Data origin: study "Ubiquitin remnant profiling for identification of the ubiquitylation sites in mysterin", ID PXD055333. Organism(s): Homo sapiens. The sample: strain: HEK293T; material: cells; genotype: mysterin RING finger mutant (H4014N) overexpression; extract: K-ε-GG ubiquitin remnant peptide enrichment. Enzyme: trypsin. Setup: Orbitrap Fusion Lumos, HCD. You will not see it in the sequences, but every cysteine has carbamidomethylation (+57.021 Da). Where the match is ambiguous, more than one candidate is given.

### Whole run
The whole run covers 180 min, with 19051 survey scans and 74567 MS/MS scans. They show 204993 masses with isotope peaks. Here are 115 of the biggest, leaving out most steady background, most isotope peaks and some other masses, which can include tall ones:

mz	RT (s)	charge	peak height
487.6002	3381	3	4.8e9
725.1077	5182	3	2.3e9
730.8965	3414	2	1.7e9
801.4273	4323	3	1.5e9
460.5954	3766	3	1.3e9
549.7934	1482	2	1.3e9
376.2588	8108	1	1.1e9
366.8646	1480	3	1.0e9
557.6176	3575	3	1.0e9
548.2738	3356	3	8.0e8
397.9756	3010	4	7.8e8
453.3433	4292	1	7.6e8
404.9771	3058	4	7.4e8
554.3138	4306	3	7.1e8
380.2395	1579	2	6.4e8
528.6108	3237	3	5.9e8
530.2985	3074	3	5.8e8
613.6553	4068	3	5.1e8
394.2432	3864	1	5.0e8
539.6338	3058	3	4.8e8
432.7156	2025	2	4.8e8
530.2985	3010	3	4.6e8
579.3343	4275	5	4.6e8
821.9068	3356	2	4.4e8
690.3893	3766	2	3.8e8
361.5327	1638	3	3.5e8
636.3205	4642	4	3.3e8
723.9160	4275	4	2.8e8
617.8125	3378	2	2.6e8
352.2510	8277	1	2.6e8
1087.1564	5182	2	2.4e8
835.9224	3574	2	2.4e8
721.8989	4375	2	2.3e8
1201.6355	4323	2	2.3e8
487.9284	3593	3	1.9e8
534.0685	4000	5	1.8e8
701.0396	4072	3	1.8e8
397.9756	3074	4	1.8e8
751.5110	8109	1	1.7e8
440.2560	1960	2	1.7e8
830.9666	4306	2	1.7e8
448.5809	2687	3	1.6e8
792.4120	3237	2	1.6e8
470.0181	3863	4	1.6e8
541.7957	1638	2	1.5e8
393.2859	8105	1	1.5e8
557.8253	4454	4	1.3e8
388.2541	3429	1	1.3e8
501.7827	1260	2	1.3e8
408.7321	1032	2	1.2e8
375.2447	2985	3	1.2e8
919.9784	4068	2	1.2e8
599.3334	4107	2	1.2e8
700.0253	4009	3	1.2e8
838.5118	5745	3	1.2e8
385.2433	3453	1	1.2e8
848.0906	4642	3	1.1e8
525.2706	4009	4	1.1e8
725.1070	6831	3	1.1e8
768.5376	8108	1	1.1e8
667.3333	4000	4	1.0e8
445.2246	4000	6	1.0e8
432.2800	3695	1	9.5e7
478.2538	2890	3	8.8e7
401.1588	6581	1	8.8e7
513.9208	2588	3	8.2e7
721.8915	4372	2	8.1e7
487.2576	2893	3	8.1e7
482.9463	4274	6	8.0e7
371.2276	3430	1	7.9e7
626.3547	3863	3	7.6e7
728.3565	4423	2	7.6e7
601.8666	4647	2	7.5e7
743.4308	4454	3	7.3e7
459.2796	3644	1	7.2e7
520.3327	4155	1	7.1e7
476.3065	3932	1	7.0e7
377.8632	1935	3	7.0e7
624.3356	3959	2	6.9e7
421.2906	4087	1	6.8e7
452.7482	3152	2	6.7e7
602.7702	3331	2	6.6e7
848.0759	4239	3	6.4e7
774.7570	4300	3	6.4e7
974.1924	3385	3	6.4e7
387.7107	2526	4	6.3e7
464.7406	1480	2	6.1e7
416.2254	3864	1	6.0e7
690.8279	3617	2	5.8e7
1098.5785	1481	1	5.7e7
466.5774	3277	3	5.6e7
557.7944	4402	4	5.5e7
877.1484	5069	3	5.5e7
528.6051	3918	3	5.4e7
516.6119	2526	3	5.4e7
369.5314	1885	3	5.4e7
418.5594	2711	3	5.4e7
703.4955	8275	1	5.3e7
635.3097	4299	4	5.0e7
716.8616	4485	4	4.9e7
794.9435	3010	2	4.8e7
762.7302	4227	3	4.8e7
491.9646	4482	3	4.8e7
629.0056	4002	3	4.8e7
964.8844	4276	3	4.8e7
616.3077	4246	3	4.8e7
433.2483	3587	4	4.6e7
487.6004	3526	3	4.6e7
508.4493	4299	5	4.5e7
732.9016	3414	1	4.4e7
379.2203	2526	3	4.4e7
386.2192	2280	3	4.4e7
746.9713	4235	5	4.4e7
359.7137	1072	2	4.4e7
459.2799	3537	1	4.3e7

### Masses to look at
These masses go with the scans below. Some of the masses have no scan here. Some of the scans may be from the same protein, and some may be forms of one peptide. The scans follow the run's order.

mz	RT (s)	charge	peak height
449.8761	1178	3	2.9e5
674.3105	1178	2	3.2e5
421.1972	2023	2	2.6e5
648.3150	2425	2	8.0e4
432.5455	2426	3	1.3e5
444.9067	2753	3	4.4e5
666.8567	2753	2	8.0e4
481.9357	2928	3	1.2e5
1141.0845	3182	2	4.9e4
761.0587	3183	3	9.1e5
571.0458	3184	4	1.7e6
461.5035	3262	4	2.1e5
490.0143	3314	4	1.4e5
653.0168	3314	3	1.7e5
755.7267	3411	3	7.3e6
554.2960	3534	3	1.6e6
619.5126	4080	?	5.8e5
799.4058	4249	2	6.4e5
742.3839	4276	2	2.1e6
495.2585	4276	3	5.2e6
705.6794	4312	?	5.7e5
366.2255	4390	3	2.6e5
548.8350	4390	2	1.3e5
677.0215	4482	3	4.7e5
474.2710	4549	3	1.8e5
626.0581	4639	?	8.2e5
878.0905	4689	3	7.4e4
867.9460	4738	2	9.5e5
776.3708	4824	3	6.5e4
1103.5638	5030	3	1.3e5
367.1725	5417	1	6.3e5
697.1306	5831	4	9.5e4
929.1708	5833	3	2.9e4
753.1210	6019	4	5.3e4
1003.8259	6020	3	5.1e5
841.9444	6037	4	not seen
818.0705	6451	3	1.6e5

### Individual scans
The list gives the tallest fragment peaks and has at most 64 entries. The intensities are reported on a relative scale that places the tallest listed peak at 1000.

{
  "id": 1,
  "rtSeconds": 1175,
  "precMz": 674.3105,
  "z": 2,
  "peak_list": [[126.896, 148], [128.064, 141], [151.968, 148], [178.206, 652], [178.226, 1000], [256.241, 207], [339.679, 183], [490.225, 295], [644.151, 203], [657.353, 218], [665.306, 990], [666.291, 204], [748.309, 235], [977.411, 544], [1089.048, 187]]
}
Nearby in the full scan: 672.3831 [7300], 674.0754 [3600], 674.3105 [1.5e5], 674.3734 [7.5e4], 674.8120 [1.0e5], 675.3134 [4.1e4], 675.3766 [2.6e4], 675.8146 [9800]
Putative peptide: QK[+114.0429]TQEEGEER (strong)
Matched peaks:
490.225: y4
748.309: y6
977.411: y8
665.306: precursor-H2O²⁺

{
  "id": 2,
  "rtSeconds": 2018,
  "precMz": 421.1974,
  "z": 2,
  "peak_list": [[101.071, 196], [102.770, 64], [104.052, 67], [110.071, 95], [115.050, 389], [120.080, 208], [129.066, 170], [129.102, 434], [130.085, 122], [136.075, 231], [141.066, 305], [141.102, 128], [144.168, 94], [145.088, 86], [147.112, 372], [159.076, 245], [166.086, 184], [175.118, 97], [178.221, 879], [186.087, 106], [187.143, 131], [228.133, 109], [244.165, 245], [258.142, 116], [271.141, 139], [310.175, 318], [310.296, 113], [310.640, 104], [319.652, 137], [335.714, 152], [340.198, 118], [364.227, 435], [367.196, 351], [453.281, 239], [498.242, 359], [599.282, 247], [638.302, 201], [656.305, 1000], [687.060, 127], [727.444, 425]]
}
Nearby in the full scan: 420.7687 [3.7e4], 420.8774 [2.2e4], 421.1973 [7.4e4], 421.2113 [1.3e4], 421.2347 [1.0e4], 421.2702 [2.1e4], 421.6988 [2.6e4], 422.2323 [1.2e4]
Putative peptide: GGAGTMGYK (very strong)
Matched peaks:
147.112: y1
310.175: y2
367.196: y3
498.242: y4
599.282: y5
656.305: y6
115.050: b2
186.087: b3
129.102: y1-H2O
130.085: y1-NH3
319.652: y6-H2O²⁺
101.071: GA-CO internal
129.066: GA internal
141.066: GT-H2O internal
159.076: GT internal
104.052: M immonium
136.075: Y immonium

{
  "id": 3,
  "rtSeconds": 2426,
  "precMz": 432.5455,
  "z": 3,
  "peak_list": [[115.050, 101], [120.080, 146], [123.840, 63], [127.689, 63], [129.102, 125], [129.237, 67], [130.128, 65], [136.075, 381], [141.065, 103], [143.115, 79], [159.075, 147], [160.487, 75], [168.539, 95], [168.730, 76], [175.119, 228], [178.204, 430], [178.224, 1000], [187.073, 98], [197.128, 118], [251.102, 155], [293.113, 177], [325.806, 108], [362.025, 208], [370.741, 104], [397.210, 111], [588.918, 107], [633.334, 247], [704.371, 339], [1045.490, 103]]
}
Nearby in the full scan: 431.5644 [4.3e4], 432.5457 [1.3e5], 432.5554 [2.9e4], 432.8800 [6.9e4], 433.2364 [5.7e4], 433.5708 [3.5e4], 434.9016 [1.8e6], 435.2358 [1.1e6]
Putative peptide: ADYEIASK[+114.0429]ER (strong)
Matched peaks:
175.119: y1
633.334: y4
704.371: y5
187.073: b2
159.075: a2
136.075: Y immonium

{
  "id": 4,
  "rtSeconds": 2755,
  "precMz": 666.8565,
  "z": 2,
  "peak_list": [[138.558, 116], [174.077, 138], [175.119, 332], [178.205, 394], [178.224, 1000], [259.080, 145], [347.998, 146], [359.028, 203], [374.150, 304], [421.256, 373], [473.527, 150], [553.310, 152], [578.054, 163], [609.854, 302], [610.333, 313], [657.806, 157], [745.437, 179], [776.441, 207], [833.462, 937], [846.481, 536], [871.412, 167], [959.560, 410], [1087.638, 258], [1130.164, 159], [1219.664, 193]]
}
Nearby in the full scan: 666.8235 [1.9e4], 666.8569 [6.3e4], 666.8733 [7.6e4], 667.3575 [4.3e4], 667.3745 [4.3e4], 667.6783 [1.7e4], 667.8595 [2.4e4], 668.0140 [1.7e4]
Putative peptide: NMQLTAGSK[+114.0429]LR (very strong)
Matched peaks:
175.119: y1
745.437: y6
846.481: y7
959.560: y8
1087.638: y9
374.150: b3

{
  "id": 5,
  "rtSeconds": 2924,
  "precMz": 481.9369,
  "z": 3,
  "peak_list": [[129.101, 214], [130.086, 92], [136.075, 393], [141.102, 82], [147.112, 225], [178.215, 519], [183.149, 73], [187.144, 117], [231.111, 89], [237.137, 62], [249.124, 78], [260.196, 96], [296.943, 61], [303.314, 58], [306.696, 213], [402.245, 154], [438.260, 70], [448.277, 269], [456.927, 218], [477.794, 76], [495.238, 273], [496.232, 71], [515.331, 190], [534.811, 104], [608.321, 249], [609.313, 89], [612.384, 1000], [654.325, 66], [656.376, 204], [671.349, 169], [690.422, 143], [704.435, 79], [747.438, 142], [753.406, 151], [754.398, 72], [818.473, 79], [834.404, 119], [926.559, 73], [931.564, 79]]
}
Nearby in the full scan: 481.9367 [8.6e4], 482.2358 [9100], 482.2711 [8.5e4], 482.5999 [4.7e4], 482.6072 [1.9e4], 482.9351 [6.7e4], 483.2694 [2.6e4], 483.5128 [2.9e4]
Putative peptide: EFVHLAGK[+114.0429]STLK (very strong)
Matched peaks:
147.112: y1
260.196: y2
448.277: y4
690.422: y5
747.438: y6
818.473: y7
931.564: y8
534.811: y9²⁺
754.398: b7
129.101: y1-H2O
130.086: y1-NH3
495.238: b4-H2O
608.321: b5-H2O
249.124: a2

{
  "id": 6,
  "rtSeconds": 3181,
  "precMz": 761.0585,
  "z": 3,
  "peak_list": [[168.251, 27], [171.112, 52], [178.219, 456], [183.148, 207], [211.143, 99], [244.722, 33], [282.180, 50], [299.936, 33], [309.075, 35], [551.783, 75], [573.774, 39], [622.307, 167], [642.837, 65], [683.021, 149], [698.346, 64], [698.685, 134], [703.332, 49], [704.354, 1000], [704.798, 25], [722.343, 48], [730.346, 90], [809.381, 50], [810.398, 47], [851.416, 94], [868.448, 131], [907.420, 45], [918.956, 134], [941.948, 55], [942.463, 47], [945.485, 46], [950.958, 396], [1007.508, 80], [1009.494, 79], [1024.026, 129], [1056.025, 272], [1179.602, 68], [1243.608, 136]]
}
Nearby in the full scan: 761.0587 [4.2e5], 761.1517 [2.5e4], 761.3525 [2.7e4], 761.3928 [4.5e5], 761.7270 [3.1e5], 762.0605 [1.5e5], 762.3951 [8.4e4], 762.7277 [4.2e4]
Putative peptide: AVPIAQK[+114.0429]SEPHSLSSEALM[+15.9949]R (very strong)
Matched peaks:
722.343: y6
809.381: y7
1009.494: y9
573.774: y10²⁺
1243.608: y11
622.307: y11²⁺
730.346: y13²⁺
851.416: y14²⁺
950.958: y16²⁺
1007.508: y17²⁺
1056.025: y18²⁺
704.354: y18³⁺
171.112: b2
1179.602: y11-CH4SO
698.346: y13-CH4SO²⁺
918.956: y16-CH4SO²⁺
941.948: y16-H2O²⁺
1024.026: y18-CH4SO²⁺
282.180: PIA internal

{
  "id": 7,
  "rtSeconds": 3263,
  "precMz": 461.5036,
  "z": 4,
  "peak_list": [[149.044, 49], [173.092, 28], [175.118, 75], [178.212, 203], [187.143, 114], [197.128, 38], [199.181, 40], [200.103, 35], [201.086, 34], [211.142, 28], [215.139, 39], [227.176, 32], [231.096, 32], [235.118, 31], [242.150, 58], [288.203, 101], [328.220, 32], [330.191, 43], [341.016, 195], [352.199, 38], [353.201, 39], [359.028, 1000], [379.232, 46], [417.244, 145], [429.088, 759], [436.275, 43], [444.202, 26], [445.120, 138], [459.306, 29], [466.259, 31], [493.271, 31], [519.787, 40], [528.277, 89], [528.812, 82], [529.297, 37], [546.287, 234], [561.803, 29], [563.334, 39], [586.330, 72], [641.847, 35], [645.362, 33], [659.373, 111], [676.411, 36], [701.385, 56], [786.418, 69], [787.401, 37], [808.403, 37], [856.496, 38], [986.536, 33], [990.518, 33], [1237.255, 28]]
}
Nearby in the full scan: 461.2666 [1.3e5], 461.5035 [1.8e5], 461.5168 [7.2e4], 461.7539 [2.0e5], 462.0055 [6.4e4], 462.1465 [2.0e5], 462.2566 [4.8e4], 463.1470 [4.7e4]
Putative peptide: K[+114.0429]AETKLAEAQIEELR (moderate); KAETK[+114.0429]LAEAQIEELR (very weak)
Matched peaks for the first candidate:
175.118: y1
288.203: y2
417.244: y3
546.287: y4
659.373: y5
330.191: y5²⁺
586.330: y10²⁺
856.496: b7
493.271: b8²⁺
528.277: y4-H2O
641.847: y11-NH3²⁺
519.787: b9-H2O²⁺

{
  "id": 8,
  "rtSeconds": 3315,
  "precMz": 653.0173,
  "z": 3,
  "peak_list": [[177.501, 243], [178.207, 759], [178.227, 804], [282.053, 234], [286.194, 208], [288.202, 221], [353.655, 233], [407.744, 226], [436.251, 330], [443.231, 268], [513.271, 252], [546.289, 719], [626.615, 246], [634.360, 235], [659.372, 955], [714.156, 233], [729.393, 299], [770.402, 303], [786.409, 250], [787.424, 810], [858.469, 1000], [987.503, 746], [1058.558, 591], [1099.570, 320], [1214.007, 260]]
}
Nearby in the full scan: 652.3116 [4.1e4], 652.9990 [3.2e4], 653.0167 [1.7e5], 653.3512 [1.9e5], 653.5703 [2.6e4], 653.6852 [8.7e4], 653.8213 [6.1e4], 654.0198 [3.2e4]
Putative peptide: K[+114.0429]AETK[+114.0429]LAEAQIEELR (strong)
Matched peaks:
288.202: y2
546.289: y4
659.372: y5
787.424: y6
858.469: y7
987.503: y8
1058.558: y9
443.231: b3
786.409: b5
1099.570: b8
770.402: y6-NH3

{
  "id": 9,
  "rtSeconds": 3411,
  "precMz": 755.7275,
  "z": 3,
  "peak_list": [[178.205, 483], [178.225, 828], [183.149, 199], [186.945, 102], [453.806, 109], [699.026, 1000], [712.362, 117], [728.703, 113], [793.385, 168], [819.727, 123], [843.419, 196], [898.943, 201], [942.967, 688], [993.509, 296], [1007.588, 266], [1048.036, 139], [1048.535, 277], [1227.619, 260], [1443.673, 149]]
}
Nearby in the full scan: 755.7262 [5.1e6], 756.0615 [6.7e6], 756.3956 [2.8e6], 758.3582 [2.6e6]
Relative to scan 6, this peptide measures about 15.99 Da lighter. Moved by the same mass, divided by the ion's charge: scan 6's y7 to 793.385, y9 to 993.509, y11 to 1227.619, y14²⁺ to 843.419, y16²⁺ to 942.967.
Putative peptide: AVPIAQK[+114.0429]SEPHSLSSEALMR (strong)
Matched peaks:
793.385: y7
993.509: y9
1227.619: y11
843.419: y14²⁺
942.967: y16²⁺
1048.036: y18²⁺
699.026: y18³⁺
898.943: y15-NH3²⁺
1048.535: y18²⁺ isotope

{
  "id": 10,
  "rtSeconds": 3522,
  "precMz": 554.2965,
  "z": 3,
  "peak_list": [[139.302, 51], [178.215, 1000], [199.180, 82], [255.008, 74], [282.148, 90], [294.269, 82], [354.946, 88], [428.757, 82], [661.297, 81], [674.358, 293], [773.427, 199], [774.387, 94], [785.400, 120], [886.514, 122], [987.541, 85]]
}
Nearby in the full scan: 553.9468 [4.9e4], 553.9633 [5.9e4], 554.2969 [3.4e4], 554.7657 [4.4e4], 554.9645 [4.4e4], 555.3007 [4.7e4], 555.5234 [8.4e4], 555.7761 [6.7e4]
Putative peptide: LLDM[+15.9949]DGIIVEK[+114.0429]QR selected as M+1 (strong)
Matched peaks:
674.358: y4
773.427: y5
886.514: y6
661.297: b6
199.180: a2

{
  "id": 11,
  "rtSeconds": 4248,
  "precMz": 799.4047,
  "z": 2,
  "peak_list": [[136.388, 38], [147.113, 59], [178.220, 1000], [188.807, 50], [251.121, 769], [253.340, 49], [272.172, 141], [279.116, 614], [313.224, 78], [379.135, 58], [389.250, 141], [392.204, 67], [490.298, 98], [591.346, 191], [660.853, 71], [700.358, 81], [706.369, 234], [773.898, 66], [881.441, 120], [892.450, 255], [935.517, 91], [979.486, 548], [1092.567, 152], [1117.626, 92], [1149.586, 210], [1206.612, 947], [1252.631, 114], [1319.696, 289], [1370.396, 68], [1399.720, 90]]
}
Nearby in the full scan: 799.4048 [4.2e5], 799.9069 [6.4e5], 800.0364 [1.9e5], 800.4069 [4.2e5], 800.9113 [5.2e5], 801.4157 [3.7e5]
Putative peptide: MFIGGLSWDTTK[+114.0429]K (very strong)
Matched peaks:
147.113: y1
389.250: y2
490.298: y3
591.346: y4
979.486: y7
1092.567: y8
1149.586: y9
1206.612: y10
1319.696: y11
279.116: b2
392.204: b3
251.121: a2

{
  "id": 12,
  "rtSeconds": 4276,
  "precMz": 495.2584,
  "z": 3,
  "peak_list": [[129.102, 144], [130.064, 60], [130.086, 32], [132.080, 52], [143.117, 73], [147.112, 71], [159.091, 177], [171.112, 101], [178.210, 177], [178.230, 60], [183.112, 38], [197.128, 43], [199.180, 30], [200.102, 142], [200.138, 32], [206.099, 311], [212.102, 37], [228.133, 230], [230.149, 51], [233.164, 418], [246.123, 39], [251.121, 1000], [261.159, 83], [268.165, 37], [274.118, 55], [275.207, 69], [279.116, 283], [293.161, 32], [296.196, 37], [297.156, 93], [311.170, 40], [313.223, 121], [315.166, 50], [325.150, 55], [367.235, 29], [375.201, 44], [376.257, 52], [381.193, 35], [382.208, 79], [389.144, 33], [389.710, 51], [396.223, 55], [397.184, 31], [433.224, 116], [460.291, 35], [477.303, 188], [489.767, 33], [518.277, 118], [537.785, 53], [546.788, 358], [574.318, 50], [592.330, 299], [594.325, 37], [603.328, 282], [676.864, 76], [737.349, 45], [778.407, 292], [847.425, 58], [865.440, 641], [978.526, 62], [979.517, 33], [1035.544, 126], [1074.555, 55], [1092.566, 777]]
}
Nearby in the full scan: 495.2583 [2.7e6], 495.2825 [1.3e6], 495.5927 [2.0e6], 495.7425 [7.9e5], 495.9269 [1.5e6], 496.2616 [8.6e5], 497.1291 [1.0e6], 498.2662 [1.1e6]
Compared with scan 11, the neutral mass is about 114.04 Da lighter. Shared peaks include scan 11's b2 and y1. Moved by the same mass: scan 11's y2 to 275.207, y3 to 376.257, y4 to 477.303, y7 to 865.440, y8 to 978.526.
Putative peptide: MFIGGLSWDTTKK (very strong)
Matched peaks:
147.112: y1
275.207: y2
376.257: y3
477.303: y4
592.330: y5
778.407: y6
389.710: y6²⁺
865.440: y7
433.224: y7²⁺
978.526: y8
489.767: y8²⁺
1035.544: y9
518.277: y9²⁺
1092.566: y10
546.788: y10²⁺
603.328: y11²⁺
676.864: y12²⁺
279.116: b2
129.102: y1-H2O
130.086: y1-NH3
230.149: y4-H2O²⁺
574.318: y5-H2O
381.193: y6-NH3²⁺
847.425: y7-H2O
1074.555: y10-H2O
537.785: y10-H2O²⁺
594.325: y11-H2O²⁺
251.121: a2
143.117: IG-CO internal
171.112: IG internal
228.133: IGG internal
233.164: FI-CO internal
246.123: SW-CO internal
261.159: FI internal
274.118: SW internal
315.166: GGLS internal
375.201: FIGG internal
389.144: SWD internal
159.091: W immonium

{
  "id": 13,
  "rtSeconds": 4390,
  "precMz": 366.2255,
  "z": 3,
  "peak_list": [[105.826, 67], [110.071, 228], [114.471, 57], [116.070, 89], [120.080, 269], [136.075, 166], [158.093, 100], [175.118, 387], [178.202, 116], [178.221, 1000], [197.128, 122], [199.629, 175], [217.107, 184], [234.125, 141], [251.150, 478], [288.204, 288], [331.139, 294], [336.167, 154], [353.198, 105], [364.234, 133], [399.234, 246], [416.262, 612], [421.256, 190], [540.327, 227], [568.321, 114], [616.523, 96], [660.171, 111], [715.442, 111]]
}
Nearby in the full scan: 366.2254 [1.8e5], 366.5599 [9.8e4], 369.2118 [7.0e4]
Putative peptide: LHLGFIQIR (very strong)
Matched peaks:
175.118: y1
288.204: y2
416.262: y3
251.150: b2
364.234: b3
421.256: b4
568.321: b5
158.093: y1-NH3
399.234: y3-NH3
540.327: a5
110.071: H immonium
120.080: F immonium

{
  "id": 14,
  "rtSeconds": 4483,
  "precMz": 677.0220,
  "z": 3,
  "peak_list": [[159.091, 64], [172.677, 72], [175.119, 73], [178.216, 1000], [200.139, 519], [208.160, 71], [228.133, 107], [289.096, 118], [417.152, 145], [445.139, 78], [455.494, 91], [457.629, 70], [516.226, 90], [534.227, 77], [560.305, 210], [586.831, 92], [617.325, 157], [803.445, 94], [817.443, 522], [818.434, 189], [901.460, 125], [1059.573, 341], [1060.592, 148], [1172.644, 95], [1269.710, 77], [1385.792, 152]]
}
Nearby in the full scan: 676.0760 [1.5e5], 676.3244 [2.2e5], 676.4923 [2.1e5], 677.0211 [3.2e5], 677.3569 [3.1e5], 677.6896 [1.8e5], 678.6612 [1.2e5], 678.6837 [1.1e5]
Putative peptide: NICQQVNIK[+114.0429]SLEDVVR (very strong)
Matched peaks:
175.119: y1
617.325: y5
817.443: y7
1059.573: y8
1172.644: y9
586.831: y9²⁺
1385.792: y11
901.460: y14²⁺
228.133: b2
516.226: b4
200.139: a2
289.096: CQ internal
417.152: CQQ internal

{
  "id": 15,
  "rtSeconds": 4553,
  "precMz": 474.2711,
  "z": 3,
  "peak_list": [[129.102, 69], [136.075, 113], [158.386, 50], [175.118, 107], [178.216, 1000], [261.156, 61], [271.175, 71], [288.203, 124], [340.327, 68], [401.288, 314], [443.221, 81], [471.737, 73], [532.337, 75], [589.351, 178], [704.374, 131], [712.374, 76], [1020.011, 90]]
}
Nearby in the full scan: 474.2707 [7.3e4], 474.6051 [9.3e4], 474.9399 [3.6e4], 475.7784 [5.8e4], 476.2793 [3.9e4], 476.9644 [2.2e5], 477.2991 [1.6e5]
Putative peptide: IK[+114.0429]FLTDGMLLR (very strong)
Matched peaks:
175.118: y1
288.203: y2
401.288: y3
532.337: y4
589.351: y5
704.374: y6
271.175: y2-NH3

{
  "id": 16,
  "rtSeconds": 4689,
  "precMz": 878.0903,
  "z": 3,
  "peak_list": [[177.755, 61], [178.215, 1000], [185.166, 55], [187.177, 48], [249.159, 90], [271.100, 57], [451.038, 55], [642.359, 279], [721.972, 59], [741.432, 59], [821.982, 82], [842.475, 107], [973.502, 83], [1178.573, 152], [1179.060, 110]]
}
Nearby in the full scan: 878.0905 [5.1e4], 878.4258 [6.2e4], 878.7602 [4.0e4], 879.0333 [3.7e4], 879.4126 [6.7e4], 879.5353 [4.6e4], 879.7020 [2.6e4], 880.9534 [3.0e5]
Putative peptide: LYTEDEFEKFDK[+114.0429]MTVPEIQR (weak); LYTEDEFEK[+114.0429]FDKMTVPEIQR (weak)
Matched peaks for the first candidate:
642.359: y5
741.432: y6
842.475: y7
973.502: y8
1178.573: y18²⁺
249.159: a2

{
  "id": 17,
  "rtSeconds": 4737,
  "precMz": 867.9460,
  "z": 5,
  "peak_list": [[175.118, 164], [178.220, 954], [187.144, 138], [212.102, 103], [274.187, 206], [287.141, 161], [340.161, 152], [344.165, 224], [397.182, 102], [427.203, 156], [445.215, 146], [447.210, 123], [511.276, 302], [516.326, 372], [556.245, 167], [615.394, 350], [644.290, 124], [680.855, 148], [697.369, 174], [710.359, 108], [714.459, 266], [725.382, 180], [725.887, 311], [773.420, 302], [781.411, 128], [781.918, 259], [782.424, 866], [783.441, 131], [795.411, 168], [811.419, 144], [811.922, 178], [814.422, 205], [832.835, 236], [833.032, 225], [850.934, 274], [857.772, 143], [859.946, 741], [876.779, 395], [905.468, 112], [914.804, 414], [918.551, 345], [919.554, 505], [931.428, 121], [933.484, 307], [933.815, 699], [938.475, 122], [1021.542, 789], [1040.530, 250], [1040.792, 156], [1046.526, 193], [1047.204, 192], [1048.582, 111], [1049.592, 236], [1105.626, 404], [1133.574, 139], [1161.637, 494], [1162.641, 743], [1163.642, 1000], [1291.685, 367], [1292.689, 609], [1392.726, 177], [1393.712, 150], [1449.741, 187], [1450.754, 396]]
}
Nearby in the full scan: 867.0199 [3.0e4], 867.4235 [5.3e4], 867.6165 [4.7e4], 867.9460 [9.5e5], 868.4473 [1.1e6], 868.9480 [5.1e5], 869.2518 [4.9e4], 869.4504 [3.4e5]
Putative peptide: unknown

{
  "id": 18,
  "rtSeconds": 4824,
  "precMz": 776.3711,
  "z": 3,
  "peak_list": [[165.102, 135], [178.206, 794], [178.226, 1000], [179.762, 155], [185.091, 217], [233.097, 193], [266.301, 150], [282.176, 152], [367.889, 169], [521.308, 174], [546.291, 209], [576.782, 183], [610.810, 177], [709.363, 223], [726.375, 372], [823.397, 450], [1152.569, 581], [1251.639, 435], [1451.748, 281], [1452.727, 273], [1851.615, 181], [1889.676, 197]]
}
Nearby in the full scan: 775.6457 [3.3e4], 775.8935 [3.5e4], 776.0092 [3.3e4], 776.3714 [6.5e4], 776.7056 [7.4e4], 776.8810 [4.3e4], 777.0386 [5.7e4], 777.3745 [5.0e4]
Putative peptide: EMESNWVSLVSK[+114.0429]NYEIER (strong)
Matched peaks:
546.291: y4
709.363: y5
823.397: y6
1152.569: y8
576.782: y8²⁺
1251.639: y9
1451.748: y11
726.375: y11²⁺
233.097: a2

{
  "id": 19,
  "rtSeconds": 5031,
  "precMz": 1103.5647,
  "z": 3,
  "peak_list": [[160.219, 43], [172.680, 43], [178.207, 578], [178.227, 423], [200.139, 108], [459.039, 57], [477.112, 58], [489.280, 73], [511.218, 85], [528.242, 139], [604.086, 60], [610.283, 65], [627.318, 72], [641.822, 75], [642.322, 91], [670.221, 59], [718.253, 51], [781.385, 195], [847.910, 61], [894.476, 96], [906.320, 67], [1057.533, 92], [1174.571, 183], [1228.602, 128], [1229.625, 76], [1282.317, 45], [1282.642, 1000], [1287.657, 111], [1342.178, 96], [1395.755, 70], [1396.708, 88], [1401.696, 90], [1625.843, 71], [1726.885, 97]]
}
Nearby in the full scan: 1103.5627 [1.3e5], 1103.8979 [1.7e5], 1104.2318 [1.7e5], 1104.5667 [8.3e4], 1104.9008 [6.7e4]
Putative peptide: NLDNAVLIGETGSGK[+114.0429]TTQIPQYLYEGGISR (strong)
Matched peaks:
489.280: y5
781.385: y7
894.476: y8
1057.533: y9
1282.642: y11
641.822: y11²⁺
1228.602: y22²⁺
528.242: b5
627.318: b6
511.218: b5-NH3
610.283: b6-NH3
1401.696: b25-H2O²⁺
200.139: a2
642.322: y11²⁺ isotope

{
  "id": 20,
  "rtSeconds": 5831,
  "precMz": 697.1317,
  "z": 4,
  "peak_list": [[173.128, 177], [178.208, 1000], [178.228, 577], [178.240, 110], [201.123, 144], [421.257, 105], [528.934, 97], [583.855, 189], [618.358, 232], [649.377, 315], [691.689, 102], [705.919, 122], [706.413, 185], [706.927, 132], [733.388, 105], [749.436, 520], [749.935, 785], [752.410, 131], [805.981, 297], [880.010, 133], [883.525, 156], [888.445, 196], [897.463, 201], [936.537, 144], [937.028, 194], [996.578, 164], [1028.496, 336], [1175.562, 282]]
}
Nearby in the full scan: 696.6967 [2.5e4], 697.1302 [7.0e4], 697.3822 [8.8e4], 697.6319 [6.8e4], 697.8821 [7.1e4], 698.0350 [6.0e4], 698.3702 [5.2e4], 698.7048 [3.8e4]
Putative peptide: VAIHGWSYGGFLSLMGLIHKPQVFK (strong)
Matched peaks:
618.358: y5
883.525: y7
583.855: y10²⁺
649.377: y11²⁺
705.919: y12²⁺
749.436: y13²⁺
805.981: y14²⁺
936.537: y17²⁺
421.257: b4
1028.496: b10
1175.562: b11
733.388: b7-H2O
749.935: y13²⁺ isotope

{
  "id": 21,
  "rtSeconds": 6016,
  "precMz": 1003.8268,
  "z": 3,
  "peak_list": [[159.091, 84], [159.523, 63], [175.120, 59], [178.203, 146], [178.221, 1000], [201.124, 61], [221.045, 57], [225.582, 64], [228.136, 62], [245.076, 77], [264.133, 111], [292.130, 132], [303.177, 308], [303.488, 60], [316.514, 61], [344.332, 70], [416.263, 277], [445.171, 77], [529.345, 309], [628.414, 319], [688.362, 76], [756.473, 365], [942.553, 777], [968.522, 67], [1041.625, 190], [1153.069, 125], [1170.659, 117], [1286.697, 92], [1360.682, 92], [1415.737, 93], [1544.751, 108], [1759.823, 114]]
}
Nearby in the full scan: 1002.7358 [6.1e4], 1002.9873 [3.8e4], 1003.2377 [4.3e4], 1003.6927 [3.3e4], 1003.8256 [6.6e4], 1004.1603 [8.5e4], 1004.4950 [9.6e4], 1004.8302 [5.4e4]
Putative peptide: QYTSLLGK[+114.0429]MNSEEEDEVWQVIIGAR (strong)
Matched peaks:
175.120: y1
303.177: y3
416.263: y4
529.345: y5
628.414: y6
756.473: y7
942.553: y8
1041.625: y9
1170.659: y10
292.130: b2
688.362: b6-H2O
264.133: a2
201.124: SL internal
228.136: QV internal
245.076: ED internal
159.091: W immonium

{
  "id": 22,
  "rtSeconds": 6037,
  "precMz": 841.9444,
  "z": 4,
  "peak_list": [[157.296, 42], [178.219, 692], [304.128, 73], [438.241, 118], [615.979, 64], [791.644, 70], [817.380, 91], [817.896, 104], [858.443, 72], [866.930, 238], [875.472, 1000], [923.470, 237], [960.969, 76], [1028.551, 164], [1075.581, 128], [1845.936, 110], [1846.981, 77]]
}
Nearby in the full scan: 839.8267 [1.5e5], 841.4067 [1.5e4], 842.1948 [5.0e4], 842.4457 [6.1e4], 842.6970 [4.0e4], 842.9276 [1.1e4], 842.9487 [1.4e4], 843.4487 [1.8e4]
Putative peptide: DIAK[+114.0429]HLPDGCPAMLVLPLYASLPYAQQLR (weak)
Matched peaks:
875.472: y7
438.241: y7²⁺
1075.581: y9
817.380: b14²⁺
866.930: b15²⁺
1845.936: b16
923.470: b16²⁺
615.979: b16³⁺
1028.551: b18²⁺
858.443: y7-NH3

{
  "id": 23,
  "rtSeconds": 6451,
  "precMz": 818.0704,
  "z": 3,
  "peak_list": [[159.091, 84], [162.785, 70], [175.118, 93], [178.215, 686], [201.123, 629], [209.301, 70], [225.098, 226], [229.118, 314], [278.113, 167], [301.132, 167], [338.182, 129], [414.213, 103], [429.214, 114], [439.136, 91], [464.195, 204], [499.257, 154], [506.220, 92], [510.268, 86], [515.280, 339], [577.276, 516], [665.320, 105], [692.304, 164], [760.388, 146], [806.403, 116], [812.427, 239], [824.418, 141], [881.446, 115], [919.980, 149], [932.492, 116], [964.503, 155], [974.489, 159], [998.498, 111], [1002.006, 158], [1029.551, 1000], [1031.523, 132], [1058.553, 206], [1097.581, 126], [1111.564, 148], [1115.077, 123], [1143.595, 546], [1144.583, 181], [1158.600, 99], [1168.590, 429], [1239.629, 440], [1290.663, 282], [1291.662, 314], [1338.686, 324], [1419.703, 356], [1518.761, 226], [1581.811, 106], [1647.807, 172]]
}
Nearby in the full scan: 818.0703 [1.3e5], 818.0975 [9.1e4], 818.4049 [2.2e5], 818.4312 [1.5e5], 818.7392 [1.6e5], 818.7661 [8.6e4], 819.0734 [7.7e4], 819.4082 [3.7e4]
Putative peptide: DLYNWLEVEFNPLK[+114.0429]LCER (very strong)
Matched peaks:
175.118: y1
464.195: y3
577.276: y4
932.492: y6
1029.551: y7
515.280: y7²⁺
1143.595: y8
1290.663: y9
1419.703: y10
1518.761: y11
1647.807: y12
824.418: y12²⁺
229.118: b2
506.220: b4
692.304: b5
201.123: a2
278.113: YN internal
301.132: NW internal
414.213: NWL internal
429.214: WLE internal
159.091: W immonium
1291.662: y9 isotope
Probable second peptide in the scan: HSILYGSLGSVVAGFGHFLFTSR (3+, m/z 818.10): b2 225.098, b3 338.182, y4 510.268, y8 964.503, y9 1111.564, y10 1168.590, y11 1239.629, y12 1338.686, y15 1581.811

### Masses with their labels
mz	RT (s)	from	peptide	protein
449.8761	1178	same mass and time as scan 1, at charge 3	QK[+114.0429]TQEEGEER	DIABLO
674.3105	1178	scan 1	QK[+114.0429]TQEEGEER	DIABLO
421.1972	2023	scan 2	GGAGTMGYK	LIAT1
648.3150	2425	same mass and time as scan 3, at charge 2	ADYEIASK[+114.0429]ER	LUC7L
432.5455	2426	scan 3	ADYEIASK[+114.0429]ER	LUC7L
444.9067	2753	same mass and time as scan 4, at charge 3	NMQLTAGSK[+114.0429]LR	BCAS2
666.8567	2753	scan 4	NMQLTAGSK[+114.0429]LR	BCAS2
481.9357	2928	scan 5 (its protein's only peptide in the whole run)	EFVHLAGK[+114.0429]STLK	GMEB2 (rests on one peptide)
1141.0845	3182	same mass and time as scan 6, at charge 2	AVPIAQK[+114.0429]SEPHSLSSEALM[+15.9949]R	DIABLO
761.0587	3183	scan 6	AVPIAQK[+114.0429]SEPHSLSSEALM[+15.9949]R	DIABLO
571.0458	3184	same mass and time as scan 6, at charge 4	AVPIAQK[+114.0429]SEPHSLSSEALM[+15.9949]R	DIABLO
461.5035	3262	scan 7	K[+114.0429]AETKLAEAQIEELR (site uncertain)	DIABLO
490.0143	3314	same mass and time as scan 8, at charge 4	K[+114.0429]AETK[+114.0429]LAEAQIEELR	DIABLO
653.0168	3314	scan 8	K[+114.0429]AETK[+114.0429]LAEAQIEELR	DIABLO
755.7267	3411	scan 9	AVPIAQK[+114.0429]SEPHSLSSEALMR	DIABLO
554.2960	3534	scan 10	LLDM[+15.9949]DGIIVEK[+114.0429]QR selected as M+1	EIF3A
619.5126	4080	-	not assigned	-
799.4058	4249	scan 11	MFIGGLSWDTTK[+114.0429]K	HNRNPD
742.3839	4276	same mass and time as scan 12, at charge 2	MFIGGLSWDTTKK	HNRNPD
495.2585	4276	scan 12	MFIGGLSWDTTKK	HNRNPD
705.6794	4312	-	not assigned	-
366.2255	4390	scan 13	LHLGFIQIR	LUC7L
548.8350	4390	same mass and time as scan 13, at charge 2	LHLGFIQIR	LUC7L
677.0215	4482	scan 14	NICQQVNIK[+114.0429]SLEDVVR	EIF3A
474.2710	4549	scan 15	IK[+114.0429]FLTDGMLLR	DHX33
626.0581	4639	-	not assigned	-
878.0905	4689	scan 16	LYTEDEFEKFDK[+114.0429]MTVPEIQR (site uncertain)	DHX33
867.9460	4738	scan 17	not assigned	-
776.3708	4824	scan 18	EMESNWVSLVSK[+114.0429]NYEIER	BCAS2
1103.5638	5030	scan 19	NLDNAVLIGETGSGK[+114.0429]TTQIPQYLYEGGISR	DHX33
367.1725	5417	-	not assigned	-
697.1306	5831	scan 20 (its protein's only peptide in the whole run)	VAIHGWSYGGFLSLMGLIHKPQVFK	DPP9 (rests on one peptide)
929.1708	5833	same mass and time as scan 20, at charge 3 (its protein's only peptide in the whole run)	VAIHGWSYGGFLSLMGLIHKPQVFK	DPP9 (rests on one peptide)
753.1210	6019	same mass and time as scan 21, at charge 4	QYTSLLGK[+114.0429]MNSEEEDEVWQVIIGAR	DIABLO
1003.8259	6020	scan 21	QYTSLLGK[+114.0429]MNSEEEDEVWQVIIGAR	DIABLO
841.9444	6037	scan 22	DIAK[+114.0429]HLPDGCPAMLVLPLYASLPYAQQLR (uncertain)	DHX33, if the peptide is right
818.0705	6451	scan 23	DLYNWLEVEFNPLK[+114.0429]LCER	EIF3A

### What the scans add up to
- Scans 1, 6, 7, 8, 9 and 21: 4 peptides of Diablo IAP-binding mitochondrial protein (DIABLO, Q9NR28). These scans cover residues 56-75, 116-140 and 203-227 of its 239 residues.
- Scans 3 and 13: 2 peptides of Putative RNA-binding protein Luc7-like 1 (LUC7L, Q9NQ29). These scans cover residues 69-78 and 214-222 of its 371 residues.
- Scans 4 and 18: 2 peptides of Pre-mRNA-splicing factor SPF27 (BCAS2, O75934). These scans cover residues 169-197 of its 225 residues.
- Scans 10, 14 and 23: 3 peptides of Eukaryotic translation initiation factor 3 subunit A (EIF3A, Q14152). These scans cover residues 76-91, 341-353 and 389-406 of its 1382 residues.
- Scans 15, 16 and 19: 3 peptides of ATP-dependent RNA helicase DHX33 (DHX33, Q9H6R0). These scans cover residues 89-118, 167-177 and 417-436 of its 707 residues. Scan 22 may belong here too.